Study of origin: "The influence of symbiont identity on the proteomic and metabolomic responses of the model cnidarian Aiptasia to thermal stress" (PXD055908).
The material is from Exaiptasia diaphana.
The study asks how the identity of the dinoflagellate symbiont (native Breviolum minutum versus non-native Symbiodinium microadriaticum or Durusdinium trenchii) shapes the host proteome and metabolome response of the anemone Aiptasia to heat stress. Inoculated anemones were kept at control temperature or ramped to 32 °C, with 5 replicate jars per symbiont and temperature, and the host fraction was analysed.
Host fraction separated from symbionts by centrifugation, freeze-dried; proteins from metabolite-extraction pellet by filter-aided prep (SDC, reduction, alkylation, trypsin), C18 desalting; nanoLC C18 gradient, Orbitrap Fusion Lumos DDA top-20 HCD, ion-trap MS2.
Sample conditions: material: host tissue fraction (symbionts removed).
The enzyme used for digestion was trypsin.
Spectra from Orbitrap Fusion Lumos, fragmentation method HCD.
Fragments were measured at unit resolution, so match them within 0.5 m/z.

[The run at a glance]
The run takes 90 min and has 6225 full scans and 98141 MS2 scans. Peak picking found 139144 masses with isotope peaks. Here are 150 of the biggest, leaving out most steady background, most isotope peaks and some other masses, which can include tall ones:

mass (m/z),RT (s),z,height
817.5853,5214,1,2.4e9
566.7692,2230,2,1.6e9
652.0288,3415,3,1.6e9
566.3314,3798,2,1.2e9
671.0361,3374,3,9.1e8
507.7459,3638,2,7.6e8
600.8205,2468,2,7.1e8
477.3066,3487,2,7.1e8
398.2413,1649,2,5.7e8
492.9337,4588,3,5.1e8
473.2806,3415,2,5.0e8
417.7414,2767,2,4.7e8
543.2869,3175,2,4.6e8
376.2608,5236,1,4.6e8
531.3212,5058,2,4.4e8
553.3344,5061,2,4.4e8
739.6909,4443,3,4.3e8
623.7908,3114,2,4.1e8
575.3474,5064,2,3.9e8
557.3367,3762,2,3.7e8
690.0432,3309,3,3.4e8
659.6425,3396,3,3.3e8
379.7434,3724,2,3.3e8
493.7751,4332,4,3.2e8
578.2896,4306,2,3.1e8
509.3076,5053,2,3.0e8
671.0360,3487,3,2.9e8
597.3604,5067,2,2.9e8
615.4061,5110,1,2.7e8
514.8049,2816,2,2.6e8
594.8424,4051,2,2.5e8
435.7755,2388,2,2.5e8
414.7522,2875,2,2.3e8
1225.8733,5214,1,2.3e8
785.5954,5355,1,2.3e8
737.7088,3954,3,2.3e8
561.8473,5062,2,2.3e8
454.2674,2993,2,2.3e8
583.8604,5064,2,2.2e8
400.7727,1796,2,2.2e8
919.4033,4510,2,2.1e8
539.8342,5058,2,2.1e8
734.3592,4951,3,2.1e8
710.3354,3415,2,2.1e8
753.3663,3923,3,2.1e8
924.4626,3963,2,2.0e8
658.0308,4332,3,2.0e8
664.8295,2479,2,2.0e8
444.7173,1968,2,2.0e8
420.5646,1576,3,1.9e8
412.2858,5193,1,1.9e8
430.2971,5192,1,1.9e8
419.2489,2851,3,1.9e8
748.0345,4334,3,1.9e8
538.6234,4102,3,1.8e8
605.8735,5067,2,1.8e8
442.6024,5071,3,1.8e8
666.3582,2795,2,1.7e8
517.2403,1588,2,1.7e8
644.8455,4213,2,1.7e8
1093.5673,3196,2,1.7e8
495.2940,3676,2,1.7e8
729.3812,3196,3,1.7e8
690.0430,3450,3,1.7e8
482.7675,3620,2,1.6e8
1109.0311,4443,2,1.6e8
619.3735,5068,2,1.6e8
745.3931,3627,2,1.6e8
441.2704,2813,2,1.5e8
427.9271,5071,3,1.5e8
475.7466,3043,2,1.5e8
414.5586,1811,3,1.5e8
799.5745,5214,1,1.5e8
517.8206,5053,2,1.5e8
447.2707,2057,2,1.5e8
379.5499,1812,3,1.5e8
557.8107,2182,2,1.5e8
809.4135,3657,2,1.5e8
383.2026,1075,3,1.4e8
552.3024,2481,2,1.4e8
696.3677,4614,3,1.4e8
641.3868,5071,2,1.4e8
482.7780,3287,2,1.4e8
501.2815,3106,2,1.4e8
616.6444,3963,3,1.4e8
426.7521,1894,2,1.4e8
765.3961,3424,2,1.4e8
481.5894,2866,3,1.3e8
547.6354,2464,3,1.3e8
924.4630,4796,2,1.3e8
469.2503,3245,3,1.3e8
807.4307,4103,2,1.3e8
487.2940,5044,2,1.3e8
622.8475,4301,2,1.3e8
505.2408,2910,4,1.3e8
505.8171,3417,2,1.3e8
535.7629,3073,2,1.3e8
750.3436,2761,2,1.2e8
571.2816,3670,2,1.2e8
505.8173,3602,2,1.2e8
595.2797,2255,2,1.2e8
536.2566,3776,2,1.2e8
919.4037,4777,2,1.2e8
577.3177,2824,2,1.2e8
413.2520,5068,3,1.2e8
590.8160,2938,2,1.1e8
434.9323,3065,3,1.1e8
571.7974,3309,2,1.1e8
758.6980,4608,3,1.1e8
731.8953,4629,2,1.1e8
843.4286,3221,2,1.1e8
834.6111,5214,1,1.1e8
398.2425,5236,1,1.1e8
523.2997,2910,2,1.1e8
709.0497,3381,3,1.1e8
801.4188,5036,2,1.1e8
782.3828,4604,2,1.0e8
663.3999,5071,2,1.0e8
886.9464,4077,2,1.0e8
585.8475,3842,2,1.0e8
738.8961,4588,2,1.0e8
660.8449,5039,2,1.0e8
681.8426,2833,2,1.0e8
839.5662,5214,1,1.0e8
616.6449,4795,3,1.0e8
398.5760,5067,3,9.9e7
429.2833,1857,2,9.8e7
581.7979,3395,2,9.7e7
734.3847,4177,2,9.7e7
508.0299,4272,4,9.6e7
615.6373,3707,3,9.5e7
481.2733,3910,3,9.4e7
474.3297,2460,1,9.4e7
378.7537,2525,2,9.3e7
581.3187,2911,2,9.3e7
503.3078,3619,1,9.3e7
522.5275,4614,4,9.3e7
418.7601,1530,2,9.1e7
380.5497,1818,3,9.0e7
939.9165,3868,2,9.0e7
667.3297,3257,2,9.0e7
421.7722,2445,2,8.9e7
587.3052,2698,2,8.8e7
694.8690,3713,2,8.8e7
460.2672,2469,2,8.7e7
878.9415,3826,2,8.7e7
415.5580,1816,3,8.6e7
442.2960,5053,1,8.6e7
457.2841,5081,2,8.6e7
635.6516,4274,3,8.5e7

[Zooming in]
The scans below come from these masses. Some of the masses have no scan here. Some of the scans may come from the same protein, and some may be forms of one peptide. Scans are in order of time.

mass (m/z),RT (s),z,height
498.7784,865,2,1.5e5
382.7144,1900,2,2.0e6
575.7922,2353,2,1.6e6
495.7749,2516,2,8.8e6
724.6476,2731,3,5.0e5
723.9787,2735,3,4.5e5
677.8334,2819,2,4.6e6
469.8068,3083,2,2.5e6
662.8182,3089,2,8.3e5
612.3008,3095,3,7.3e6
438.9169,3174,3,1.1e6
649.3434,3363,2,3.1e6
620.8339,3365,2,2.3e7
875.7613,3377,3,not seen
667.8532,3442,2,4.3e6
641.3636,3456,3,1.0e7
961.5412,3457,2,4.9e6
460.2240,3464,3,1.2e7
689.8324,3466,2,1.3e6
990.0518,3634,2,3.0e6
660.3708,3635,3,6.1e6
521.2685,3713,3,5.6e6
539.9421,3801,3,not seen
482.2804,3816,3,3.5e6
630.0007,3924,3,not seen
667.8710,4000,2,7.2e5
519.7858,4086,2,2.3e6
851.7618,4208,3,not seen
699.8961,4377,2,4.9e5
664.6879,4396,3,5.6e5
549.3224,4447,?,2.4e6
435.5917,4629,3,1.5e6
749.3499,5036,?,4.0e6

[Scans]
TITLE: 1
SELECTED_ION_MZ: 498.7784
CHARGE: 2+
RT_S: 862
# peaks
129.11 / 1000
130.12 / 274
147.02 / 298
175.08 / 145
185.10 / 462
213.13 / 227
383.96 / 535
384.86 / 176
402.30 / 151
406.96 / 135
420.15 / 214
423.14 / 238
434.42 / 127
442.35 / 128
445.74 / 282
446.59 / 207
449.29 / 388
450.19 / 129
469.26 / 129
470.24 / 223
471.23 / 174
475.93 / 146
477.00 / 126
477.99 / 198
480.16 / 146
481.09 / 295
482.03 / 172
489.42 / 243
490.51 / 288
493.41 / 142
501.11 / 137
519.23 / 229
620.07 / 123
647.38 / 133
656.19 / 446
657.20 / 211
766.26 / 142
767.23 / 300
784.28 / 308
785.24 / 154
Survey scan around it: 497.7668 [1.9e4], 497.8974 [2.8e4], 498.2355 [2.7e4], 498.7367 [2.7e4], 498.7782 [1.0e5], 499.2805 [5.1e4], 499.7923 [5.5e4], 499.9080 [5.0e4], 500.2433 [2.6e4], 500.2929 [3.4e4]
ID: VLQHVGSEK
Chance of being right: 99%
Fragment annotation:
| m/z | ion |
|---|---|
| 129.11 | y1-H2O |
| 185.10 | a2 |
| 656.19 | y6 |
| 449.29 | y8++ |
| 784.28 | y7 |
| 147.02 | y1 |
| 519.23 | y5 |
| 213.13 | b2 |
| 420.15 | y4 |
| 657.20 | y6 iso1 |
| 785.24 | y7 iso1 |
| 766.26 | y7-H2O |

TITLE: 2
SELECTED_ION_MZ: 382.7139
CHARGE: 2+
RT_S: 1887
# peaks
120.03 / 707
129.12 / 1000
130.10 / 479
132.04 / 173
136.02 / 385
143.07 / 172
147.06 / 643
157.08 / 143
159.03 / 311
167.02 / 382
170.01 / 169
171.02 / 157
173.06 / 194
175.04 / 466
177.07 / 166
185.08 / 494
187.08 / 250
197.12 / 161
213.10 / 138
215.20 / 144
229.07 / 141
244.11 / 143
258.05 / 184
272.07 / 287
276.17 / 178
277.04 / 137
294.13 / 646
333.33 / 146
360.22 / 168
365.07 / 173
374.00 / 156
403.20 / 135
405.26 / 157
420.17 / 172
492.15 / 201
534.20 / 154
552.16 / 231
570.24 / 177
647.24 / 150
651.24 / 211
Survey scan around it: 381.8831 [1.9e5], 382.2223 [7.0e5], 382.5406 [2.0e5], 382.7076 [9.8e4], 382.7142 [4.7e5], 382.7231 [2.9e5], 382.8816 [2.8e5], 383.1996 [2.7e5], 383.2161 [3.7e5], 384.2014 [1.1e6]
ID: unassigned

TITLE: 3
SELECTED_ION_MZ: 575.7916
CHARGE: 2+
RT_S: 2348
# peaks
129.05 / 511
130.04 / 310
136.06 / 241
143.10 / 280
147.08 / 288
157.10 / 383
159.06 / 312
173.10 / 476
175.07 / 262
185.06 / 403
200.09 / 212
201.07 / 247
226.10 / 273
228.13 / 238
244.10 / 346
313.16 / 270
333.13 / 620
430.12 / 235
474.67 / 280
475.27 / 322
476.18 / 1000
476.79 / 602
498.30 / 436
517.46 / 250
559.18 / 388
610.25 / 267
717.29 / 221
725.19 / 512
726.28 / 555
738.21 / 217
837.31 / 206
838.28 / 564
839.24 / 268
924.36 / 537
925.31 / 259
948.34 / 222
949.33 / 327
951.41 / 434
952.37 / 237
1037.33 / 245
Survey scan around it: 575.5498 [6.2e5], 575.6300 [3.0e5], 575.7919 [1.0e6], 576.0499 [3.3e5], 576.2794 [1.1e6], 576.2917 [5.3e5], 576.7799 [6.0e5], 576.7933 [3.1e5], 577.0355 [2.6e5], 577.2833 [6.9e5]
ID: LAQLDADNYK
Chance of being right: 99%
Fragment annotation:
| m/z | ion |
|---|---|
| 838.28 | y7 |
| 725.19 | y6 |
| 129.05 | y1-H2O |
| 185.06 | b2 |
| 157.10 | a2 |
| 147.08 | y1 |
| 474.67 | y8-H2O++ |
| 313.16 | b3 |
| 839.24 | y7 iso1 |
| 610.25 | y5 |
| 1037.33 | y9 |
| 136.06 | immonium Y |
| 948.34 | y8-H2O |

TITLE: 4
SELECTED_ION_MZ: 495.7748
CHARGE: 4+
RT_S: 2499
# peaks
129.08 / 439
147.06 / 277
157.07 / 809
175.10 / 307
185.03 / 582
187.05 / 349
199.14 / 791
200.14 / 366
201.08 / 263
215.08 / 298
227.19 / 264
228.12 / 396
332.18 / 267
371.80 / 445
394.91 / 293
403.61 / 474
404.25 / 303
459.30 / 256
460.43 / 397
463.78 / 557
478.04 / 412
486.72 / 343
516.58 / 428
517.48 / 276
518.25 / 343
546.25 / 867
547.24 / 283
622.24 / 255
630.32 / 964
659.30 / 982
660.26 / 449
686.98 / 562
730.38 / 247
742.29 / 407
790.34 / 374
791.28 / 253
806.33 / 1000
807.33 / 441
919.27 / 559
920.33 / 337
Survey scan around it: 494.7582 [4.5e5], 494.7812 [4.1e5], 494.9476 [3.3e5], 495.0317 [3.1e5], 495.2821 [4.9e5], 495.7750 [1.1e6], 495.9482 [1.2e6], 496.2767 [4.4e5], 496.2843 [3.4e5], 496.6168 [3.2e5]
ID: no confident match

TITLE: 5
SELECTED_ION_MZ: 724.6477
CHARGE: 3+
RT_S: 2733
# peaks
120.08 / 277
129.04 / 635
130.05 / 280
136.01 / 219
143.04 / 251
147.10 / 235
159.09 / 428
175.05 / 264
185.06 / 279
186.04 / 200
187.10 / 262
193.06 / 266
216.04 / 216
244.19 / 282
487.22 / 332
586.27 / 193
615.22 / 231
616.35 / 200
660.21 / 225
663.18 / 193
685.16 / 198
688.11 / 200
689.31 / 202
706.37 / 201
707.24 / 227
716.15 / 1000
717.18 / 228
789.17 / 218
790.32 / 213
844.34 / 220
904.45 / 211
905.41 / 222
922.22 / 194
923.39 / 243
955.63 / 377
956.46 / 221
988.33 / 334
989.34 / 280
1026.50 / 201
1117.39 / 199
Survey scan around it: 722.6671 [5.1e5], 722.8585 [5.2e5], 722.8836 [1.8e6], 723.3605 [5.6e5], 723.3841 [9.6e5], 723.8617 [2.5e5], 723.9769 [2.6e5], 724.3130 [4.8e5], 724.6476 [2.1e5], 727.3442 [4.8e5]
ID: TTGDDSYEALESGQGGDSGPAR via the M+2 peak
Chance of being right: 90%
Fragment annotation:
| m/z | ion |
|---|---|
| 716.15 | y8 or y15++ |
| 955.63 | y19++ |
| 988.33 | y11 |
| 487.22 | y5 |
| 244.19 | y5++ |
| 185.06 | b2-H2O |
| 175.05 | y1 |
| 905.41 | b19-H2O++ |
| 844.34 | y9 |
| 136.01 | immonium Y |
| 1117.39 | y12 |
| 922.22 | b9-H2O |

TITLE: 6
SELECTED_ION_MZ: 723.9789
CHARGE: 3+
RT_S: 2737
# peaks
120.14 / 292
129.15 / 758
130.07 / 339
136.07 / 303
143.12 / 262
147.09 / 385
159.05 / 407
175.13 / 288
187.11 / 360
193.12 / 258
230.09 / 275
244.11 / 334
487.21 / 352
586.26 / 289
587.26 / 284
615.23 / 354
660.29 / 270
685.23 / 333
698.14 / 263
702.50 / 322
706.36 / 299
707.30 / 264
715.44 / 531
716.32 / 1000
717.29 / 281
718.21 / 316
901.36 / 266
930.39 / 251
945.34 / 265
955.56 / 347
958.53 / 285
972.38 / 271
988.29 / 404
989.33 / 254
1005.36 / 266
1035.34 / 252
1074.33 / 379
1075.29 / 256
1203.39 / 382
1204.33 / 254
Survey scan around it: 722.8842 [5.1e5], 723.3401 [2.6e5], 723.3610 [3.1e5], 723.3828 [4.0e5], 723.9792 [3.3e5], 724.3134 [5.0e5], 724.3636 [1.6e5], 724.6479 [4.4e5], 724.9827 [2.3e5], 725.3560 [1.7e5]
ID: TTGDDSYEALESGQGGDSGPAR
Chance of being right: 90%
Fragment annotation:
| m/z | ion |
|---|---|
| 716.32 | y8 |
| 988.29 | y11 |
| 487.21 | y5 |
| 244.11 | y5++ |
| 718.21 | precursor-H2O+++ |
| 136.07 | immonium Y |
| 175.13 | y1 |
| 717.29 | y8 iso1 |
| 901.36 | y10 |
| 989.33 | y11 iso1 |
| 1035.34 | b10-H2O or y21++ |

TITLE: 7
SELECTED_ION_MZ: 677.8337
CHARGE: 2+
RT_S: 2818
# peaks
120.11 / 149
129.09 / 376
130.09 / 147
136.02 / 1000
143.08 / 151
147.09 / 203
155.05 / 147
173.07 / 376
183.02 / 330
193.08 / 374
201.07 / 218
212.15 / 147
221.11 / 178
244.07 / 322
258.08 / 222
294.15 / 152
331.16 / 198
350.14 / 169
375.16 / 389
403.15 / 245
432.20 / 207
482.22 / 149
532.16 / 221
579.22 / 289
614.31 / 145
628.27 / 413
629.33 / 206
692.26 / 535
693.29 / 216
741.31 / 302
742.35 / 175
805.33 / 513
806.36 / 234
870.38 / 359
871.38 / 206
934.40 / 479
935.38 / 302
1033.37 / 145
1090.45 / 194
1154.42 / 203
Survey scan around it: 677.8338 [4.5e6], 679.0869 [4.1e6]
ID: EAGYEIIM(+15.99)TSPK
Chance of being right: 99%
Fragment annotation:
| m/z | ion |
|---|---|
| 136.02 | immonium Y |
| 692.26 | y6 |
| 805.33 | y7 |
| 934.40 | y8 |
| 173.07 | a2 |
| 129.09 | y1-H2O |
| 183.02 | b2-H2O |
| 244.07 | y2 |
| 935.38 | y8 iso1 |
| 579.22 | y5 |
| 403.15 | b4-H2O or y7++ |
| 806.36 | y7 iso1 |
| 258.08 | b3 |
| 532.16 | b5-H2O |
| 201.07 | b2 |
| 693.29 | y6 iso1 |
| 432.20 | y4 |
| 1154.42 | y10 |
| 147.09 | y1 |
| 331.16 | y3 |

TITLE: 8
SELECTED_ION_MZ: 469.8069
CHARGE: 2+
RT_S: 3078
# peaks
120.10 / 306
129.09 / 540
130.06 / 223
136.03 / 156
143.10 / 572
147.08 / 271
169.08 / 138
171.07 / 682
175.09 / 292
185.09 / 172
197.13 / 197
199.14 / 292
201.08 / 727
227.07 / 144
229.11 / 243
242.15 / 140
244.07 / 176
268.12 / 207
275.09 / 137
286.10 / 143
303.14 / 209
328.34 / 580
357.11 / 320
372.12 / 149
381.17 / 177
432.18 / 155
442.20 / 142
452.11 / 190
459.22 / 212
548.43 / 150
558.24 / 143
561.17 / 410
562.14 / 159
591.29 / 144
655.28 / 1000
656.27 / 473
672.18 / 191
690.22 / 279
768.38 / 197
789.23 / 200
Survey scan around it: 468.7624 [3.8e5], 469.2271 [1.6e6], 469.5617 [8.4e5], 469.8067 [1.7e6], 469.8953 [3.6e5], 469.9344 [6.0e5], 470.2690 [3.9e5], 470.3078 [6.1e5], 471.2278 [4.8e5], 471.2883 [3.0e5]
ID: VALPVALQK
Chance of being right: 99%
Fragment annotation:
| m/z | ion |
|---|---|
| 655.28 | y6 |
| 171.07 | b2 |
| 328.34 | y6++ |
| 143.10 | a2 |
| 129.09 | y1-H2O |
| 656.27 | y6 iso1 |
| 147.08 | y1 |
| 459.22 | y4 |
| 768.38 | y7 |
| 381.17 | b4 |
| 558.24 | y5 |
| 442.20 | y4-NH3 |
| 275.09 | y2 |

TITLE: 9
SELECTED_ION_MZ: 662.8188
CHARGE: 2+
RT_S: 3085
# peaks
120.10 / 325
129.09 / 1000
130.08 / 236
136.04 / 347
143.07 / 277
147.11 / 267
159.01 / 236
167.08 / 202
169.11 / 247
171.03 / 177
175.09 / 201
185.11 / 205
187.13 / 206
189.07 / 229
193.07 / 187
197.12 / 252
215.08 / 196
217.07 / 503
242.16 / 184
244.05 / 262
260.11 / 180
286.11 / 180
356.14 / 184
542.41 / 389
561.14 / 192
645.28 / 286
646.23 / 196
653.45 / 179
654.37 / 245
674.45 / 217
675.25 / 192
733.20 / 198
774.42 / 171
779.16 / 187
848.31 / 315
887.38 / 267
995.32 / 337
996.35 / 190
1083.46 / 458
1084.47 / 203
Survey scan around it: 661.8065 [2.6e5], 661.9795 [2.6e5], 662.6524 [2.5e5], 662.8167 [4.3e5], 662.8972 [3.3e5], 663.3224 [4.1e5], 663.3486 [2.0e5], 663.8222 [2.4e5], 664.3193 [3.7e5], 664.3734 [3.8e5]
ID: SELFDTAGVEEK
Chance of being right: 99%
Fragment annotation:
| m/z | ion |
|---|---|
| 129.09 | y1-H2O |
| 217.07 | b2 |
| 995.32 | y9 |
| 120.10 | immonium F |
| 848.31 | y8 |
| 147.11 | y1 |
| 189.07 | a2 |
| 733.20 | y7 |
| 561.14 | y5 |
| 996.35 | y9 iso1 |

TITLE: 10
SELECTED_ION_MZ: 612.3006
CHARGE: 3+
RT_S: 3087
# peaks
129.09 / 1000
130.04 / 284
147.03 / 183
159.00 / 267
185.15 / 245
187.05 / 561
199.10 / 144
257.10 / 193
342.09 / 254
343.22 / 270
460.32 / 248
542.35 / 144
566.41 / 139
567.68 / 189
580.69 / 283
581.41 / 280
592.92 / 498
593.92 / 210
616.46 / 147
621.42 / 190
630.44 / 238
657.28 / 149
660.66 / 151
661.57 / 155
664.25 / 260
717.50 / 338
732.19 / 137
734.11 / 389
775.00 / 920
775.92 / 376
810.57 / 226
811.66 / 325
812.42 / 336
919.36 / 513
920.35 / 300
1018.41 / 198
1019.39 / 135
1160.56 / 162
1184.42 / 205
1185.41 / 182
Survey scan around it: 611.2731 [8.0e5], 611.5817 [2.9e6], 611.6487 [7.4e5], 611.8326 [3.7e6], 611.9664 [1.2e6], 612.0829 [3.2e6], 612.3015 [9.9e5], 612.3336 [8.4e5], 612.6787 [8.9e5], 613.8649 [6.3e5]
ID: TIGVNYSVGHALC(+57.02)DEAK via the M+1 peak
Chance of being right: 60%
Fragment annotation:
| m/z | ion |
|---|---|
| 129.09 | y1-H2O |
| 187.05 | a2 |
| 343.22 | a4 |
| 630.44 | b6-H2O |
| 810.57 | y15++ |
| 147.03 | y1 |
| 732.19 | y13++ |

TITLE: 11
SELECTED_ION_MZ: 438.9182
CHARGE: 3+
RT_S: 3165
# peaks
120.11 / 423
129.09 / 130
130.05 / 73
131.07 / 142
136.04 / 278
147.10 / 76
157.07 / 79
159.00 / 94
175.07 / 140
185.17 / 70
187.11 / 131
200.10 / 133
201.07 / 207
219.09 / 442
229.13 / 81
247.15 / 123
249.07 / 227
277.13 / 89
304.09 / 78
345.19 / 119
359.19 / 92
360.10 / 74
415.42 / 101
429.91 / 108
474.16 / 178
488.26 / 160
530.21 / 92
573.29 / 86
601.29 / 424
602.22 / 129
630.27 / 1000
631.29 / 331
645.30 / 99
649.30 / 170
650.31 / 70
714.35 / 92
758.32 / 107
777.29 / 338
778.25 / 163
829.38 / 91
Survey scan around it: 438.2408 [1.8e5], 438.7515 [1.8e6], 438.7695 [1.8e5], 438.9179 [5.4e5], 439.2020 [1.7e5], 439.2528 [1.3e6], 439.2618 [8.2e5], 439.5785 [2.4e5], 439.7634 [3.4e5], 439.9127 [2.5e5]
ID: SAVDLALDINKR
Chance of being right: 90%
Fragment annotation:
| m/z | ion |
|---|---|
| 131.07 | a2 |
| 175.07 | y1 |
| 345.19 | a4 |
| 758.32 | y6 |
| 415.42 | y7++ |
| 645.30 | y5 |
| 159.00 | b2 |
| 530.21 | y4 |
| 829.38 | y7 |
| 157.07 | y1-H2O |

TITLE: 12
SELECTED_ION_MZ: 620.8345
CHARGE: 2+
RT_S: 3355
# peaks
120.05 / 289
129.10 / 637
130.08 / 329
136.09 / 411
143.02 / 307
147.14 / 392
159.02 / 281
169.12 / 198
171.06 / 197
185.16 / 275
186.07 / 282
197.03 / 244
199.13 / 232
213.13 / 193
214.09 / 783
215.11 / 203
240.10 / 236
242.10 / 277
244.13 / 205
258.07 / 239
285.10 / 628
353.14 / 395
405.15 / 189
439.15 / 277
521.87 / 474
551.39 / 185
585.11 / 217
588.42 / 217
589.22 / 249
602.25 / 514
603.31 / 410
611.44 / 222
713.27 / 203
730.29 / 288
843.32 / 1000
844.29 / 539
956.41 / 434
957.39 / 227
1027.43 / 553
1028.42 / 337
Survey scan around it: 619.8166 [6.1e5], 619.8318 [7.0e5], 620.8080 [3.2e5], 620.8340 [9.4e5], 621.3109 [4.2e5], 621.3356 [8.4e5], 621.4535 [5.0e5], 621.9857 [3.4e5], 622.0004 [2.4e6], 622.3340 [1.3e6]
ID: VNAILQYYEK
Chance of being right: 99%
Fragment annotation:
| m/z | ion |
|---|---|
| 843.32 | y6 |
| 214.09 | b2 |
| 129.10 | y1-H2O |
| 285.10 | b3 |
| 1027.43 | y8 |
| 844.29 | y6 iso1 |
| 602.25 | y4 |
| 956.41 | y7 |
| 136.09 | immonium Y |
| 147.14 | y1 |
| 1028.42 | y8 iso1 |
| 730.29 | y5 |
| 186.07 | a2 |
| 439.15 | y3 |
| 197.03 | b2-NH3 |
| 258.07 | y2-H2O |
| 957.39 | y7 iso1 |
| 585.11 | y4-NH3 |
| 713.27 | y5-NH3 |

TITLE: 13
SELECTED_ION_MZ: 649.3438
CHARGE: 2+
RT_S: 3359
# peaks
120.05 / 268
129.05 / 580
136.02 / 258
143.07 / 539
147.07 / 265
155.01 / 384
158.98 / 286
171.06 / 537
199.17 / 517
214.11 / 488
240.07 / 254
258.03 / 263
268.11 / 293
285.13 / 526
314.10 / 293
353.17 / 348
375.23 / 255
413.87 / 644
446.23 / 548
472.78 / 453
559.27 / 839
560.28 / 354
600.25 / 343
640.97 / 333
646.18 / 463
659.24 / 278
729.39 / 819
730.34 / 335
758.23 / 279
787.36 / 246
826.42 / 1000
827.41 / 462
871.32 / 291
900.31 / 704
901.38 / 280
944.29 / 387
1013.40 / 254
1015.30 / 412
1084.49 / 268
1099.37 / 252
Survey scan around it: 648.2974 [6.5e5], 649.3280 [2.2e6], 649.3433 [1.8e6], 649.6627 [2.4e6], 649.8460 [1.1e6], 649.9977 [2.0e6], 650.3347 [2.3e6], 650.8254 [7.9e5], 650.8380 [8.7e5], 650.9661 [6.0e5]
Against scan 12, this peptide measures about 57.02 Da heavier. The peaks in common include scan 12's b2, b3 and y1. Shifted by that mass: that scan's y4 to 659.24, y5 to 787.36, y6 to 900.31, y7 to 1013.40, y8 to 1084.49.
ID: VNAILQYYE(+57.02)K
Chance of being right: 50%
Fragment annotation:
| m/z | ion |
|---|---|
| 900.31 | y6 |
| 129.05 | y1-H2O |
| 285.13 | b3 |
| 214.11 | b2 |
| 600.25 | y9++ |
| 268.11 | b3-NH3 |
| 901.38 | y6 iso1 |
| 659.24 | y4 |
| 1084.49 | y8 |
| 147.07 | y1 |
| 136.02 | immonium Y |
| 1013.40 | y7 |
| 787.36 | y5 |

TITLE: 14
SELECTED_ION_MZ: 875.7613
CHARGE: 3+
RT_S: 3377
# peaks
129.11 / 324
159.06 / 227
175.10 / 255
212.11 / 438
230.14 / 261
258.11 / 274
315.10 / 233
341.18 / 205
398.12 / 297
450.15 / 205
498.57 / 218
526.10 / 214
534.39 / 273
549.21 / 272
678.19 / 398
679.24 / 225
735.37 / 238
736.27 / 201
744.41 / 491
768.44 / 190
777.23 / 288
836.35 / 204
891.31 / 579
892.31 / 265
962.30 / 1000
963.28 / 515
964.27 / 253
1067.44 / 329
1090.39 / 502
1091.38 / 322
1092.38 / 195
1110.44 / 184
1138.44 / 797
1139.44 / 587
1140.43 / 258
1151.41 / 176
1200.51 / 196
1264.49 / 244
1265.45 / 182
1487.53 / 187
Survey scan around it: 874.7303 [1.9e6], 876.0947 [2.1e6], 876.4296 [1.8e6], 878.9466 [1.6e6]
ID: LKEHGAVFNAAPNWQANVEVC(+57.02)DR
Chance of being right: 99%
Fragment annotation:
| m/z | ion |
|---|---|
| 962.30 | y8 |
| 1138.44 | b11 |
| 1139.44 | b11 iso1 |
| 891.31 | y7 |
| 963.28 | y8 iso1 |
| 1090.39 | y9 |
| 744.41 | y12++ |
| 678.19 | y5 |
| 1067.44 | b10 |
| 1091.38 | y9 iso1 |
| 777.23 | y6 |
| 534.39 | b10++ |
| 549.21 | y4 |
| 892.31 | y7 iso1 |
| 175.10 | y1 |
| 735.37 | b7 |
| 159.06 | immonium W |
| 679.24 | y5 iso1 |
| 498.57 | b9++ |
| 450.15 | y3 |
| 768.44 | b14++ |
| 1487.53 | y12 |

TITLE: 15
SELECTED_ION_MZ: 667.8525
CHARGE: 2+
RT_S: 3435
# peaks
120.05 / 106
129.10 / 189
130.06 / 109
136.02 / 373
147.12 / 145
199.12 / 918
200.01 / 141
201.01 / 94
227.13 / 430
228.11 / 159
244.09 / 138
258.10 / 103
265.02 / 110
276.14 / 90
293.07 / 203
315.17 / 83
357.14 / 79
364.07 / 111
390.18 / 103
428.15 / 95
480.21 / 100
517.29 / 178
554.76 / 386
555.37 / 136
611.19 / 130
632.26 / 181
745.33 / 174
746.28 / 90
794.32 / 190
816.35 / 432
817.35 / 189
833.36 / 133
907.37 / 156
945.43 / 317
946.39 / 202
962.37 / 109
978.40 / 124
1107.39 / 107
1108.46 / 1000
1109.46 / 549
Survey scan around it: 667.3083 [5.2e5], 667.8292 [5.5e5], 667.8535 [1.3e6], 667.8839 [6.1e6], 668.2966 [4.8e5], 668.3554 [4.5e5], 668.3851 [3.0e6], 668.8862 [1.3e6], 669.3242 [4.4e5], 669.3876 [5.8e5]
ID: INEALSQVDAFK
Chance of being right: 99%
Fragment annotation:
| m/z | ion |
|---|---|
| 554.76 | y10++ |
| 794.32 | y7 |
| 129.10 | y1-H2O |
| 907.37 | y8 |
| 147.12 | y1 |
| 611.19 | b6-NH3 or y11++ |
| 978.40 | y9 |
| 1107.39 | y10 |
| 120.05 | immonium F |
| 480.21 | y4 |
| 428.15 | b4 |
| 276.14 | y2-H2O |
| 357.14 | b3 |

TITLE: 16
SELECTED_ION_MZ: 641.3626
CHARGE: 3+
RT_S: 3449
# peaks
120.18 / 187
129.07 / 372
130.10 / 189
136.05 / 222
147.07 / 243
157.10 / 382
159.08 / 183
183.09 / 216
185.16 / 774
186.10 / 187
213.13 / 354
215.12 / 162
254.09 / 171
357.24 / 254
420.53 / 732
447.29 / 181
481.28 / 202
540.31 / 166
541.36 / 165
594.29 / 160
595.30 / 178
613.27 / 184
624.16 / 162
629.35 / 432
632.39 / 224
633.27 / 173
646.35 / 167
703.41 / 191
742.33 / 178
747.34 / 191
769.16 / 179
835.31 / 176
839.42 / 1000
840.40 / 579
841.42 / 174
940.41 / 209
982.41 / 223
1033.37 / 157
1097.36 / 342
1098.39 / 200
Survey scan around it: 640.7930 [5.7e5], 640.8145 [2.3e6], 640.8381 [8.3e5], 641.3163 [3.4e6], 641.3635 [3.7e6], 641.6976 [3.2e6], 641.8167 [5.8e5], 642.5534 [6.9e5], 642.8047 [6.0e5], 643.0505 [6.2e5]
ID: VITGQNPNSATPIAQAIVK
Chance of being right: 90%
Fragment annotation:
| m/z | ion |
|---|---|
| 839.42 | y8 |
| 185.16 | a2 |
| 420.53 | y8++ |
| 840.40 | y8 iso1 |
| 629.35 | y6 |
| 129.07 | y1-H2O |
| 213.13 | b2 |
| 147.07 | y1 |
| 982.41 | b10 |
| 940.41 | y9 |
| 481.28 | b5-H2O |
| 703.41 | y14-H2O++ |
| 747.34 | b15++ |
| 613.27 | b6 |
| 447.29 | b9-H2O++ |
| 742.33 | y7 |
| 595.30 | b6-H2O |
| 646.35 | y13-H2O++ |
| 540.31 | y5-H2O |

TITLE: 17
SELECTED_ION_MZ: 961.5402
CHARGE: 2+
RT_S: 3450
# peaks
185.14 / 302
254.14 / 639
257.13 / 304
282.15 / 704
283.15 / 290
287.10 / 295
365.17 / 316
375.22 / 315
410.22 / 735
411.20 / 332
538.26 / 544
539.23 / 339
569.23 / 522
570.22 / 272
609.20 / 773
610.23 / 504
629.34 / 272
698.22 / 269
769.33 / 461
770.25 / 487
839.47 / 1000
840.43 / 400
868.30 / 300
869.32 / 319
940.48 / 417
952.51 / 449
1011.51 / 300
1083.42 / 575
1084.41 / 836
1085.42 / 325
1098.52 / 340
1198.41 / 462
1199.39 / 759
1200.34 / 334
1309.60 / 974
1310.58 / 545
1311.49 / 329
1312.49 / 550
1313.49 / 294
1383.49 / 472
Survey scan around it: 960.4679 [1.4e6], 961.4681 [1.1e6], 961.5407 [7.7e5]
The same neutral mass as scan 16, at another charge and at about the same time. Recurring here: that scan's y6, y8 and y9.
ID: VITGQNPNSATPIAQAIVK
Chance of being right: 90%
Fragment annotation:
| m/z | ion |
|---|---|
| 839.47 | y8 |
| 1309.60 | y13 |
| 1083.42 | b11 |
| 1310.58 | y13 iso1 |
| 952.51 | precursor-H2O++ |
| 940.48 | y9 |
| 840.43 | y8 iso1 |
| 1098.52 | y11 |
| 185.14 | a2 |
| 1011.51 | y10 |
| 629.34 | y6 |

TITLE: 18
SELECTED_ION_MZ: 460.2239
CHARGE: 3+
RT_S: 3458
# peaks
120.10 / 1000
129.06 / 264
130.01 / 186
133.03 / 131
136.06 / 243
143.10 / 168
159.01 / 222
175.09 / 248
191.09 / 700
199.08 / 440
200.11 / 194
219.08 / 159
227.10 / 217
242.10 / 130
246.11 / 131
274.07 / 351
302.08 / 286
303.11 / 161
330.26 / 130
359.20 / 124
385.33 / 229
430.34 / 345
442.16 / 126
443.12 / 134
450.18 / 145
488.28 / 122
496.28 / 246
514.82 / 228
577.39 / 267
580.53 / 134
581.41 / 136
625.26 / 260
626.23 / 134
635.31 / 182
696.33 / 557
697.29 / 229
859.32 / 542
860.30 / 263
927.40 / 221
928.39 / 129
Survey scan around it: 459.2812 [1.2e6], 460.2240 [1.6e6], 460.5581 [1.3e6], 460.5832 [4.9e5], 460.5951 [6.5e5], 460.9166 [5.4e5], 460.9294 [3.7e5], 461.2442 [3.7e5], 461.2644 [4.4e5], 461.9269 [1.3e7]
ID: AFDWYAEHIAR
Chance of being right: 99%
Fragment annotation:
| m/z | ion |
|---|---|
| 120.10 | immonium F |
| 191.09 | a2 |
| 696.33 | y6 |
| 859.32 | y7 |
| 430.34 | y7++ |
| 860.30 | y7 iso1 |
| 625.26 | y5 |
| 175.09 | y1 |
| 496.28 | y4 |
| 136.06 | immonium Y |
| 697.29 | y6 iso1 |
| 159.01 | immonium W |
| 219.08 | b2 |
| 626.23 | y5 iso1 |
| 246.11 | y2 |
| 442.16 | b7++ |
| 359.20 | y3 |

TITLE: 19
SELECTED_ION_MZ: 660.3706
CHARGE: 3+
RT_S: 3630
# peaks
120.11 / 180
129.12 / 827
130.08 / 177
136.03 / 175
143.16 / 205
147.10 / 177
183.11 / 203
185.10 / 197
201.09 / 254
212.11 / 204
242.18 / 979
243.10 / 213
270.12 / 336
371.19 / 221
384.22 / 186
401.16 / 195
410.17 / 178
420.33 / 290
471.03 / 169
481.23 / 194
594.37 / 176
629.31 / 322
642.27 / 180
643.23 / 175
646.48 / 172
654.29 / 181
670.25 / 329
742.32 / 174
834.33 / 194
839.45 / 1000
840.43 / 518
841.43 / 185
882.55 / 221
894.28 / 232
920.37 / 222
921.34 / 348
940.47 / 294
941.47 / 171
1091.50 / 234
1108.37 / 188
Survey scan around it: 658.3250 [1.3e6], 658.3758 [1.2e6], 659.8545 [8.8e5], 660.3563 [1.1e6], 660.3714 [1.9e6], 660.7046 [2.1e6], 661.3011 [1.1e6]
ID: (+57.02)-VITGQNPNSATPIAQAIVK
Chance of being right: 40%
Fragment annotation:
| m/z | ion |
|---|---|
| 839.45 | y8 |
| 242.18 | a2 |
| 129.12 | a1 or y1-H2O |
| 840.43 | y8 iso1 |
| 270.12 | b2 |
| 670.25 | b6 |
| 629.31 | y6 |
| 940.47 | y9 |
| 420.33 | y8++ |
| 371.19 | b3 |
| 384.22 | b7++ |
| 654.29 | precursor-H2O+++ |
| 642.27 | a6 |
| 410.17 | b4-H2O |
| 147.10 | y1 |
| 742.32 | y7 |
| 646.48 | y13-H2O++ |
| 941.47 | y9 iso1 |
| 471.03 | y9++ |

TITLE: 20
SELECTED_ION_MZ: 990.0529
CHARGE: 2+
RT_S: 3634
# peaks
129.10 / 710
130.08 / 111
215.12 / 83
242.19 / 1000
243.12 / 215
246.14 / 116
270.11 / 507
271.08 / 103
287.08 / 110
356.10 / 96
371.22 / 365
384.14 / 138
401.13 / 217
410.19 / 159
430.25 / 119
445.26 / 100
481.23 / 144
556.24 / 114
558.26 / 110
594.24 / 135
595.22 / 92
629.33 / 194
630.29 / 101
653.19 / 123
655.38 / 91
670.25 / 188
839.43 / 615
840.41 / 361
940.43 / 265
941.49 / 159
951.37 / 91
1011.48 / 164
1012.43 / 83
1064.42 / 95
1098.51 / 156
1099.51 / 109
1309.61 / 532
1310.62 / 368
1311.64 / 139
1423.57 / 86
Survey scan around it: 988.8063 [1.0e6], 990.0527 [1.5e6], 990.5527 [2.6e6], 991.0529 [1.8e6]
Relative to scan 16, this peptide measures about 57.03 Da heavier. Recurring here: scan 16's y6, y8 and y9. Shifted by that mass: that scan's b2 to 270.11, b6 to 670.25.
ID: (+57.02)-VITGQNPNSATPIAQAIVK
Chance of being right: 70%
Fragment annotation:
| m/z | ion |
|---|---|
| 242.19 | a2 |
| 129.10 | a1 |
| 839.43 | y8 |
| 1309.61 | y13 |
| 270.11 | b2 |
| 1310.62 | y13 iso1 |
| 371.22 | b3 |
| 840.41 | y8 iso1 |
| 940.43 | y9 |
| 629.33 | y6 |
| 670.25 | b6 |
| 1011.48 | y10 |
| 941.49 | y9 iso1 |
| 410.19 | b4-H2O |
| 1098.51 | y11 |
| 653.19 | b6-NH3 |
| 430.25 | y4 |
| 246.14 | y2 |
| 556.24 | b5 |
| 558.26 | y5 |
| 1099.51 | y11 iso1 |
| 630.29 | y6 iso1 |
| 655.38 | y13++ |
| 951.37 | b9-NH3 |
| 1423.57 | y14 |
| 1012.43 | y10 iso1 |

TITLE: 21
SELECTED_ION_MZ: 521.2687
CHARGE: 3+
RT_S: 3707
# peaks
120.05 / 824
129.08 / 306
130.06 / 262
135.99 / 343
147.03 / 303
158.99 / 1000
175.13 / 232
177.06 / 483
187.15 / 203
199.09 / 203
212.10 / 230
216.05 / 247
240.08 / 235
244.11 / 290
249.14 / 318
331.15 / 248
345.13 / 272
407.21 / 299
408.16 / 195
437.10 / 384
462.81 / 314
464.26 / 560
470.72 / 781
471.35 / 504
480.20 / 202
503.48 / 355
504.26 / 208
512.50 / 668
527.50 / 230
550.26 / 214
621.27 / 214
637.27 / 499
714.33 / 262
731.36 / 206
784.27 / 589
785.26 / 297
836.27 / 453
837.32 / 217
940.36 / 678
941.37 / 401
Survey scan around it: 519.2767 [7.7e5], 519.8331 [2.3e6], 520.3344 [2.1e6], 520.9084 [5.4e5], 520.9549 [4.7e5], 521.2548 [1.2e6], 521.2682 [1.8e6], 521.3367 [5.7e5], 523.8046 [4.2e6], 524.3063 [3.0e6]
ID: TGWYLPEVAHPYK via the M+1 peak
Chance of being right: 99%
Fragment annotation:
| m/z | ion |
|---|---|
| 470.72 | y8++ |
| 940.36 | y8 |
| 941.37 | y8 iso1 |
| 135.99 | immonium Y |
| 129.08 | y1-H2O |
| 147.03 | y1 |
| 407.21 | y3 |
| 345.13 | b3 |
| 714.33 | y6 |
| 527.50 | y9++ |
| 621.27 | b5 |
| 480.20 | a4 |

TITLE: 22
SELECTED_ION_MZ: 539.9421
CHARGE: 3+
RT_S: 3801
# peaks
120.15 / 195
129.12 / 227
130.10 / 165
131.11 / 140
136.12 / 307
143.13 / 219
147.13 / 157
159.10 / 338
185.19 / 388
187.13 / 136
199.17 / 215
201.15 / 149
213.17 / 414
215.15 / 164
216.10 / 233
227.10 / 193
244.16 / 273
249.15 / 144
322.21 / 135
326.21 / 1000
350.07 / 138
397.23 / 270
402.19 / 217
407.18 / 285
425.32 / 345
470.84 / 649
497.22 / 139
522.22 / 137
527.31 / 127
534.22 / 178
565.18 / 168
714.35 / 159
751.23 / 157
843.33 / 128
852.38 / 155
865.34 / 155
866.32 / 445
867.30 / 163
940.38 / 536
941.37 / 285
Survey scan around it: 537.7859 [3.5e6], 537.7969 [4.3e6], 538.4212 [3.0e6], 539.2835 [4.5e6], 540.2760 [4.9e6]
ID: (+57.02)-TGWYLPEVAHPYK
Chance of being right: 70%
Fragment annotation:
| m/z | ion |
|---|---|
| 470.84 | y8++ |
| 940.38 | y8 |
| 136.12 | immonium Y |
| 941.37 | y8 iso1 |
| 407.18 | y3 |
| 216.10 | b2 |
| 129.12 | y1-H2O |
| 402.19 | b3 |
| 534.22 | precursor-H2O+++ |
| 565.18 | b4 |
| 714.35 | y6 |
| 147.13 | y1 |
| 843.33 | y7 |
| 527.31 | y9++ |

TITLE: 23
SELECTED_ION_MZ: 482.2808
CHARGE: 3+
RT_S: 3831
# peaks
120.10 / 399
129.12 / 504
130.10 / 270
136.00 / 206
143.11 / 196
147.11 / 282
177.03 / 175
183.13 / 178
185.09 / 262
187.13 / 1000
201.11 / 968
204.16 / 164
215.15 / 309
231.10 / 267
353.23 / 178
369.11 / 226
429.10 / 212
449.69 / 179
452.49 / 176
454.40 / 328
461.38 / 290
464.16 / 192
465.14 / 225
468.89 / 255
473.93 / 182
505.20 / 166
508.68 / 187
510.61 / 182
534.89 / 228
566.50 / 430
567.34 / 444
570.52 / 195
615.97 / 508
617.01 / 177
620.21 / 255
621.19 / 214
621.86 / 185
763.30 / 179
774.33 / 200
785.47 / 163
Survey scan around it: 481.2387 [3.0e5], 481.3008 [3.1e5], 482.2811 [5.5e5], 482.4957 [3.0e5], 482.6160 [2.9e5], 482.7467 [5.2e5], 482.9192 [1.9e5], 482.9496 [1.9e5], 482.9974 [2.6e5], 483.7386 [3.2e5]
ID: TIVDLEGKLDTLK
Chance of being right: 90%
Fragment annotation:
| m/z | ion |
|---|---|
| 187.13 | a2 |
| 615.97 | y11++ |
| 129.12 | y1-H2O |
| 566.50 | y10++ |
| 215.15 | b2 |
| 147.11 | y1 |
| 429.10 | b4 |
| 774.33 | y7 |
| 508.68 | y9++ |
| 452.49 | y8++ |

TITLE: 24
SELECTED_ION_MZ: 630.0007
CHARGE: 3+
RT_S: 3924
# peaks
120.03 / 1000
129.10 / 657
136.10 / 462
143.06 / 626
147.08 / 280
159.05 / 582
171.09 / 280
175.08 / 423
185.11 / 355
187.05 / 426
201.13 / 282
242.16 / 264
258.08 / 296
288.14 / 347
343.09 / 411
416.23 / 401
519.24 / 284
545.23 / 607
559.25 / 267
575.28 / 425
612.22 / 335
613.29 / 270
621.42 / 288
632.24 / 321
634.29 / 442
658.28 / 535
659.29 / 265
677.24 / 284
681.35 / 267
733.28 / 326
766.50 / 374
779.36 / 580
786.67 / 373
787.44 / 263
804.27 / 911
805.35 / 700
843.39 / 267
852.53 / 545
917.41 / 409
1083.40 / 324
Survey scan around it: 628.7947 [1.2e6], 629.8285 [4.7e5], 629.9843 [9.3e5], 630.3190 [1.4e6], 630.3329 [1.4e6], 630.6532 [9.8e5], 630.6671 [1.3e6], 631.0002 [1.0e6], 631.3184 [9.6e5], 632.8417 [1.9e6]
ID: KPSGPTISADEFLELQR
Chance of being right: 90%
Fragment annotation:
| m/z | ion |
|---|---|
| 120.03 | immonium F |
| 805.35 | y6 |
| 545.23 | y4 |
| 658.28 | y5 |
| 175.08 | y1 |
| 416.23 | y3 |
| 1083.40 | b11 |
| 681.35 | b7 |
| 659.29 | y5 iso1 |

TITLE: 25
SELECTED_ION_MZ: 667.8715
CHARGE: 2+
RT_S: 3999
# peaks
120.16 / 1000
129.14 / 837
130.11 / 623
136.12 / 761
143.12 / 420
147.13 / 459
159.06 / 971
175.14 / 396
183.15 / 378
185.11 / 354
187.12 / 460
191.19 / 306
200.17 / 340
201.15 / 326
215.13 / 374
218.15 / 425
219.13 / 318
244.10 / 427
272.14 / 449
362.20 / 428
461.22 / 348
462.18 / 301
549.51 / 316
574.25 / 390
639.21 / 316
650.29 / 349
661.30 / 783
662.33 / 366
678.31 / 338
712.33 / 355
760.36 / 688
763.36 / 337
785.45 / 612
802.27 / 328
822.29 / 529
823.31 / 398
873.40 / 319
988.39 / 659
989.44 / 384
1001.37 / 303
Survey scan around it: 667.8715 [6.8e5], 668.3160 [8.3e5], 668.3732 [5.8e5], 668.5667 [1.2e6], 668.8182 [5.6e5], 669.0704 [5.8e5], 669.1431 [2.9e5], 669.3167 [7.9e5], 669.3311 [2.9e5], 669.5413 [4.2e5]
ID: FAQDLVSIVSQK
Chance of being right: 99%
Fragment annotation:
| m/z | ion |
|---|---|
| 661.30 | y6 |
| 760.36 | y7 |
| 988.39 | y9 |
| 147.13 | y1 |
| 362.20 | y3 |
| 574.25 | y5 |
| 989.44 | y9 iso1 |
| 662.33 | y6 iso1 |
| 461.22 | y4 |
| 873.40 | y8 |
| 191.19 | a2 |

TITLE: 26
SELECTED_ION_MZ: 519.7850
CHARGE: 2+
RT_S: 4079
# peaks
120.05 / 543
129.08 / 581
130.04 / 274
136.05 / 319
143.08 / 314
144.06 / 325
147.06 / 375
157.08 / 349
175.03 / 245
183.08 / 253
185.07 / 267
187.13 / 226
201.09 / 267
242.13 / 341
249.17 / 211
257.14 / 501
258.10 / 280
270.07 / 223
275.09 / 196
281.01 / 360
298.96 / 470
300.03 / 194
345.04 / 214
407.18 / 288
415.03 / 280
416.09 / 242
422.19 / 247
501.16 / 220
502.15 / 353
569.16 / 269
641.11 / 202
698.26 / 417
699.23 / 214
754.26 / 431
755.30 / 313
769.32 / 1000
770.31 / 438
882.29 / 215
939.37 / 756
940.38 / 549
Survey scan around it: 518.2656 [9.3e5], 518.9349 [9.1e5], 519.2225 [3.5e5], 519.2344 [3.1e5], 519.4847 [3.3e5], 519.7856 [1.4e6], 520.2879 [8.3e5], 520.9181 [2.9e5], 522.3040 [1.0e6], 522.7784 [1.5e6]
ID: VGLAEFFQK
Chance of being right: 99%
Fragment annotation:
| m/z | ion |
|---|---|
| 769.32 | y6 |
| 939.37 | y8 |
| 129.08 | a2 |
| 940.38 | y8 iso1 |
| 120.05 | immonium F |
| 257.14 | y2-H2O |
| 770.31 | y6 iso1 |
| 698.26 | y5 |
| 147.06 | y1 |
| 157.08 | b2 |
| 242.13 | a3 |
| 569.16 | y4 |
| 422.19 | y3 |
| 270.07 | b3 |
| 882.29 | y7 |
| 699.23 | y5 iso1 |
| 275.09 | y2 |

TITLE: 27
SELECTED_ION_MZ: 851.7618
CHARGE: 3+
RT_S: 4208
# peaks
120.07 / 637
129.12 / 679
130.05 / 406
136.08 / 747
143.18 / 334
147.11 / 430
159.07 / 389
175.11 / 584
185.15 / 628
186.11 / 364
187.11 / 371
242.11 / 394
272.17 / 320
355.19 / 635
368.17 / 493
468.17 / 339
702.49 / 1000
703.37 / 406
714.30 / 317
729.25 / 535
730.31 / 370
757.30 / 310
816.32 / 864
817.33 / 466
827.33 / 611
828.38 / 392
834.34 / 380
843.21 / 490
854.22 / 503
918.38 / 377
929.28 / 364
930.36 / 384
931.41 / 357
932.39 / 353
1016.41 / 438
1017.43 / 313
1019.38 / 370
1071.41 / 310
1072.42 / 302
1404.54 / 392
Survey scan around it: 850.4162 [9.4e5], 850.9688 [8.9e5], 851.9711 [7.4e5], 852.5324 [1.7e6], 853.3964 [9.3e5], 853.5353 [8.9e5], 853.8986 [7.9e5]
ID: AYQTHILPFYTTTSISPDEVNR
Chance of being right: 90%
Fragment annotation:
| m/z | ion |
|---|---|
| 816.32 | y7 |
| 136.08 | immonium Y |
| 120.07 | immonium F |
| 827.33 | b7 |
| 175.11 | y1 |
| 729.25 | y6 |
| 817.33 | y7 iso1 |
| 1016.41 | y9 |
| 828.38 | b7 iso1 |
| 1019.38 | b18++ |
| 929.28 | y8 |
| 714.30 | b6 |
| 1017.43 | y9 iso1 |
| 1071.41 | b9 |

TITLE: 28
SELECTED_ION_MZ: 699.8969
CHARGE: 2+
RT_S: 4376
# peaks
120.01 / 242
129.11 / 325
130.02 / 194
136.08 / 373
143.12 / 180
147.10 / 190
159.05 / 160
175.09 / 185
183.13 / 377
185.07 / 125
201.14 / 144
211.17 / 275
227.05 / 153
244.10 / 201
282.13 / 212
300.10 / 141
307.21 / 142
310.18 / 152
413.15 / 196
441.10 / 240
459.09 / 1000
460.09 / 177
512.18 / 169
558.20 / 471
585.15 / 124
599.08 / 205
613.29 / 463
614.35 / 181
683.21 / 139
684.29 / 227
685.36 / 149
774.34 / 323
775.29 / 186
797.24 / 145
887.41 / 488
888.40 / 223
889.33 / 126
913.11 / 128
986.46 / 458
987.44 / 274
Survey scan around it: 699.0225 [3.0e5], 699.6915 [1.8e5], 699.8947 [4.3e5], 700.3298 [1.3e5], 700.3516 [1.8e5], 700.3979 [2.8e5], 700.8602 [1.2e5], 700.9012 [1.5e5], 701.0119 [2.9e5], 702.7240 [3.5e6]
ID: DSPIVLAQVESLK
Chance of being right: 99%
Fragment annotation:
| m/z | ion |
|---|---|
| 887.41 | y8 |
| 558.20 | y5-NH3 |
| 986.46 | y9 |
| 129.11 | y1-H2O |
| 774.34 | y7 |
| 987.44 | y9 iso1 |
| 888.40 | y8 iso1 |
| 282.13 | b3-H2O |
| 599.08 | y11++ |
| 413.15 | b4 |
| 147.10 | y1 |
| 775.29 | y7 iso1 |
| 175.09 | a2 |
| 512.18 | b5 |
| 300.10 | b3 |
| 185.07 | b2-H2O |

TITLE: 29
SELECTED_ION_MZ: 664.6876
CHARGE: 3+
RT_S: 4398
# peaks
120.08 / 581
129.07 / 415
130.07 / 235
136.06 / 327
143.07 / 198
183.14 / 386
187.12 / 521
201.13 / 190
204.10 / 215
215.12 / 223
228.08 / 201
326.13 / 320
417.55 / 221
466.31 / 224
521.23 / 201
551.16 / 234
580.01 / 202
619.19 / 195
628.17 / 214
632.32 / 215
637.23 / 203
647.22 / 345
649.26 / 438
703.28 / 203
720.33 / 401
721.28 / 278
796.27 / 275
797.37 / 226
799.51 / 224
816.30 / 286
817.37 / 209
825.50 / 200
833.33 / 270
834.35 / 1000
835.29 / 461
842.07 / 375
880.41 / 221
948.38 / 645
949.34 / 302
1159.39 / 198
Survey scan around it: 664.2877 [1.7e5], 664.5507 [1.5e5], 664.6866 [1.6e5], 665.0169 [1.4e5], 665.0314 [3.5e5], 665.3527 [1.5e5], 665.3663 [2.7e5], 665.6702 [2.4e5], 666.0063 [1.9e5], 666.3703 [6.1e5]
ID: LGYKDEQPIDIAQGFIGK
Chance of being right: 90%
Fragment annotation:
| m/z | ion |
|---|---|
| 834.35 | b7 |
| 948.38 | y9 |
| 120.08 | immonium F |
| 835.29 | b7 iso1 |
| 649.26 | y6 |
| 129.07 | y1-H2O |
| 720.33 | y7 |
| 136.06 | immonium Y |
| 949.34 | y9 iso1 |
| 816.30 | b7-H2O |
| 833.33 | y8 |
| 466.31 | b8++ or y9-NH3++ |
| 417.55 | b7++ or y8++ |
| 204.10 | y2 |
| 632.32 | y6-NH3 |
| 703.28 | y7-NH3 |
| 637.23 | b11++ |
| 580.01 | y11++ or b10++ |
| 521.23 | y5 |
| 143.07 | a2 |
| 1159.39 | b10 |

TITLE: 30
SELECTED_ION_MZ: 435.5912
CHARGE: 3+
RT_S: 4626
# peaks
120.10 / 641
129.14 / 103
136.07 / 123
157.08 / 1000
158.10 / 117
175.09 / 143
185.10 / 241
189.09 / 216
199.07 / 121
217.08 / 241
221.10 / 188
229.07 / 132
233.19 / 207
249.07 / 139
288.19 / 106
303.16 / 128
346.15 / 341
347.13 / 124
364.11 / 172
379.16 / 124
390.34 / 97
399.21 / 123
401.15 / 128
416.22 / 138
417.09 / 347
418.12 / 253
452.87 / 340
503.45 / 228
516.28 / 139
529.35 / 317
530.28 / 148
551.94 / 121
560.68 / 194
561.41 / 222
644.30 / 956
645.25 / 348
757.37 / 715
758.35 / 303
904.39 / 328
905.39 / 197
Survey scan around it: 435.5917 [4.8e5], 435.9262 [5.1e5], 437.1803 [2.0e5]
ID: ALDTFIDLLRK
Chance of being right: 99%
Fragment annotation:
| m/z | ion |
|---|---|
| 157.08 | a2 |
| 644.30 | y5 |
| 757.37 | y6 |
| 120.10 | immonium F |
| 645.25 | y5 iso1 |
| 452.87 | y7++ |
| 904.39 | y7 |
| 529.35 | y4 |
| 758.35 | y6 iso1 |
| 185.10 | b2 |
| 503.45 | y8++ |
| 905.39 | y7 iso1 |
| 560.68 | y9++ |
| 530.28 | y4 iso1 |
| 416.22 | y3 |
| 303.16 | y2 |
| 401.15 | b4 |
| 379.16 | y6++ |
| 399.21 | y3-NH3 |
| 551.94 | y9-H2O++ |

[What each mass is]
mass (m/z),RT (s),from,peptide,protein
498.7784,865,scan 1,VLQHVGSEK,Maleylacetoacetate isomerase (A0A913X0F4)
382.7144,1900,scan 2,unlabelled,-
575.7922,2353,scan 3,LAQLDADNYK,"Succinate dehydrogenase [ubiquinone] iron-sulfur subunit, mitochondrial (A0A913X3L5)"
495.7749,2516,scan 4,unlabelled,-
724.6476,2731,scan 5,TTGDDSYEALESGQGGDSGPAR via the M+2 peak,RNA-binding protein 8A (A0A913XPF8)
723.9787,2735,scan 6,TTGDDSYEALESGQGGDSGPAR,RNA-binding protein 8A (A0A913XPF8)
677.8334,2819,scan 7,EAGYEIIM(+15.99)TSPK,DJ-1/PfpI domain-containing protein (A0A913XRD9)
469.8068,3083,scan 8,VALPVALQK,Orn/DAP/Arg decarboxylase 2 N-terminal domain-containing protein (A0A913XHZ9)
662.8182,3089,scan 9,SELFDTAGVEEK,Dynactin subunit 1 (A0A913XQ75)
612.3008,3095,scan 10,TIGVNYSVGHALC(+57.02)DEAK via the M+1 peak (uncertain),"UspA domain-containing protein (A0A913WRY1), if the peptide is right"
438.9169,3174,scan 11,SAVDLALDINKR,Orn/DAP/Arg decarboxylase 2 N-terminal domain-containing protein (A0A913XHZ9)
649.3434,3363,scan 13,VNAILQYYE(+57.02)K (uncertain),"UspA domain-containing protein (A0A913WRY1), if the peptide is right"
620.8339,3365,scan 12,VNAILQYYEK,UspA domain-containing protein (A0A913WRY1)
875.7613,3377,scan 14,LKEHGAVFNAAPNWQANVEVC(+57.02)DR,DJ-1/PfpI domain-containing protein (A0A913XRD9)
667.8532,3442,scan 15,INEALSQVDAFK,Maleylacetoacetate isomerase (A0A913X0F4)
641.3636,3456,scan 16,VITGQNPNSATPIAQAIVK,DJ-1/PfpI domain-containing protein (A0A913XRD9)
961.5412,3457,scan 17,VITGQNPNSATPIAQAIVK,DJ-1/PfpI domain-containing protein (A0A913XRD9)
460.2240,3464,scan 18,AFDWYAEHIAR,UspA domain-containing protein (A0A913WRY1)
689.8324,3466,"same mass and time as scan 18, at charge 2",AFDWYAEHIAR,UspA domain-containing protein (A0A913WRY1)
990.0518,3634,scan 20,(+57.02)-VITGQNPNSATPIAQAIVK (uncertain),"DJ-1/PfpI domain-containing protein (A0A913XRD9), if the peptide is right"
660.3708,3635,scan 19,(+57.02)-VITGQNPNSATPIAQAIVK (only a guess),"DJ-1/PfpI domain-containing protein (A0A913XRD9), if the peptide is right"
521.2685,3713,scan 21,TGWYLPEVAHPYK via the M+1 peak,DJ-1/PfpI domain-containing protein (A0A913XRD9)
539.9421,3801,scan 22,(+57.02)-TGWYLPEVAHPYK (uncertain),"DJ-1/PfpI domain-containing protein (A0A913XRD9), if the peptide is right"
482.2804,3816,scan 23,TIVDLEGKLDTLK,Dynactin subunit 1 (A0A913XQ75)
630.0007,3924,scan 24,KPSGPTISADEFLELQR,Dynactin subunit 1 (A0A913XQ75)
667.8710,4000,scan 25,FAQDLVSIVSQK,Dynactin subunit 1 (A0A913XQ75)
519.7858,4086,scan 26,VGLAEFFQK,DUF885 domain-containing protein (A0A913XIH7)
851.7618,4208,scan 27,AYQTHILPFYTTTSISPDEVNR,DUF885 domain-containing protein (A0A913XIH7)
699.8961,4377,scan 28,DSPIVLAQVESLK,Dynactin subunit 1 (A0A913XQ75)
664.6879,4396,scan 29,LGYKDEQPIDIAQGFIGK,DUF885 domain-containing protein (A0A913XIH7)
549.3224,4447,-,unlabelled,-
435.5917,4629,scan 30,ALDTFIDLLRK,Dynactin subunit 1 (A0A913XQ75)
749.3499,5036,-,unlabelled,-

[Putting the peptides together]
- Scans 1 and 15: 2 peptides of Maleylacetoacetate isomerase (A0A913X0F4). These scans cover residues 118-126 and 189-200 of its 215 residues.
- Scans 7, 14, 16, 17 and 21: 4 peptides of DJ-1/PfpI domain-containing protein (A0A913XRD9). These scans cover residues 21-33, 37-48 and 183-224 of its 230 residues. Scans 19, 20 and 22 may belong here too.
- Scans 8 and 11: 2 peptides of Orn/DAP/Arg decarboxylase 2 N-terminal domain-containing protein (A0A913XHZ9). These scans cover residues 26-34 and 240-251 of its 477 residues.
- Scans 9, 23, 24, 25, 28 and 30: 6 peptides of Dynactin subunit 1 (A0A913XQ75). These scans cover residues 183-199, 207-219, 684-694, 822-833, 917-928 and 1069-1081 of its 1277 residues.
- Scans 12 and 18: 2 peptides of UspA domain-containing protein (A0A913WRY1). These scans cover residues 24-34 and 72-81 of its 156 residues. Scans 10 and 13 may belong here too.
- Scans 26, 27 and 29: 3 peptides of DUF885 domain-containing protein (A0A913XIH7). These scans cover residues 55-63, 238-255 and 353-374 of its 766 residues.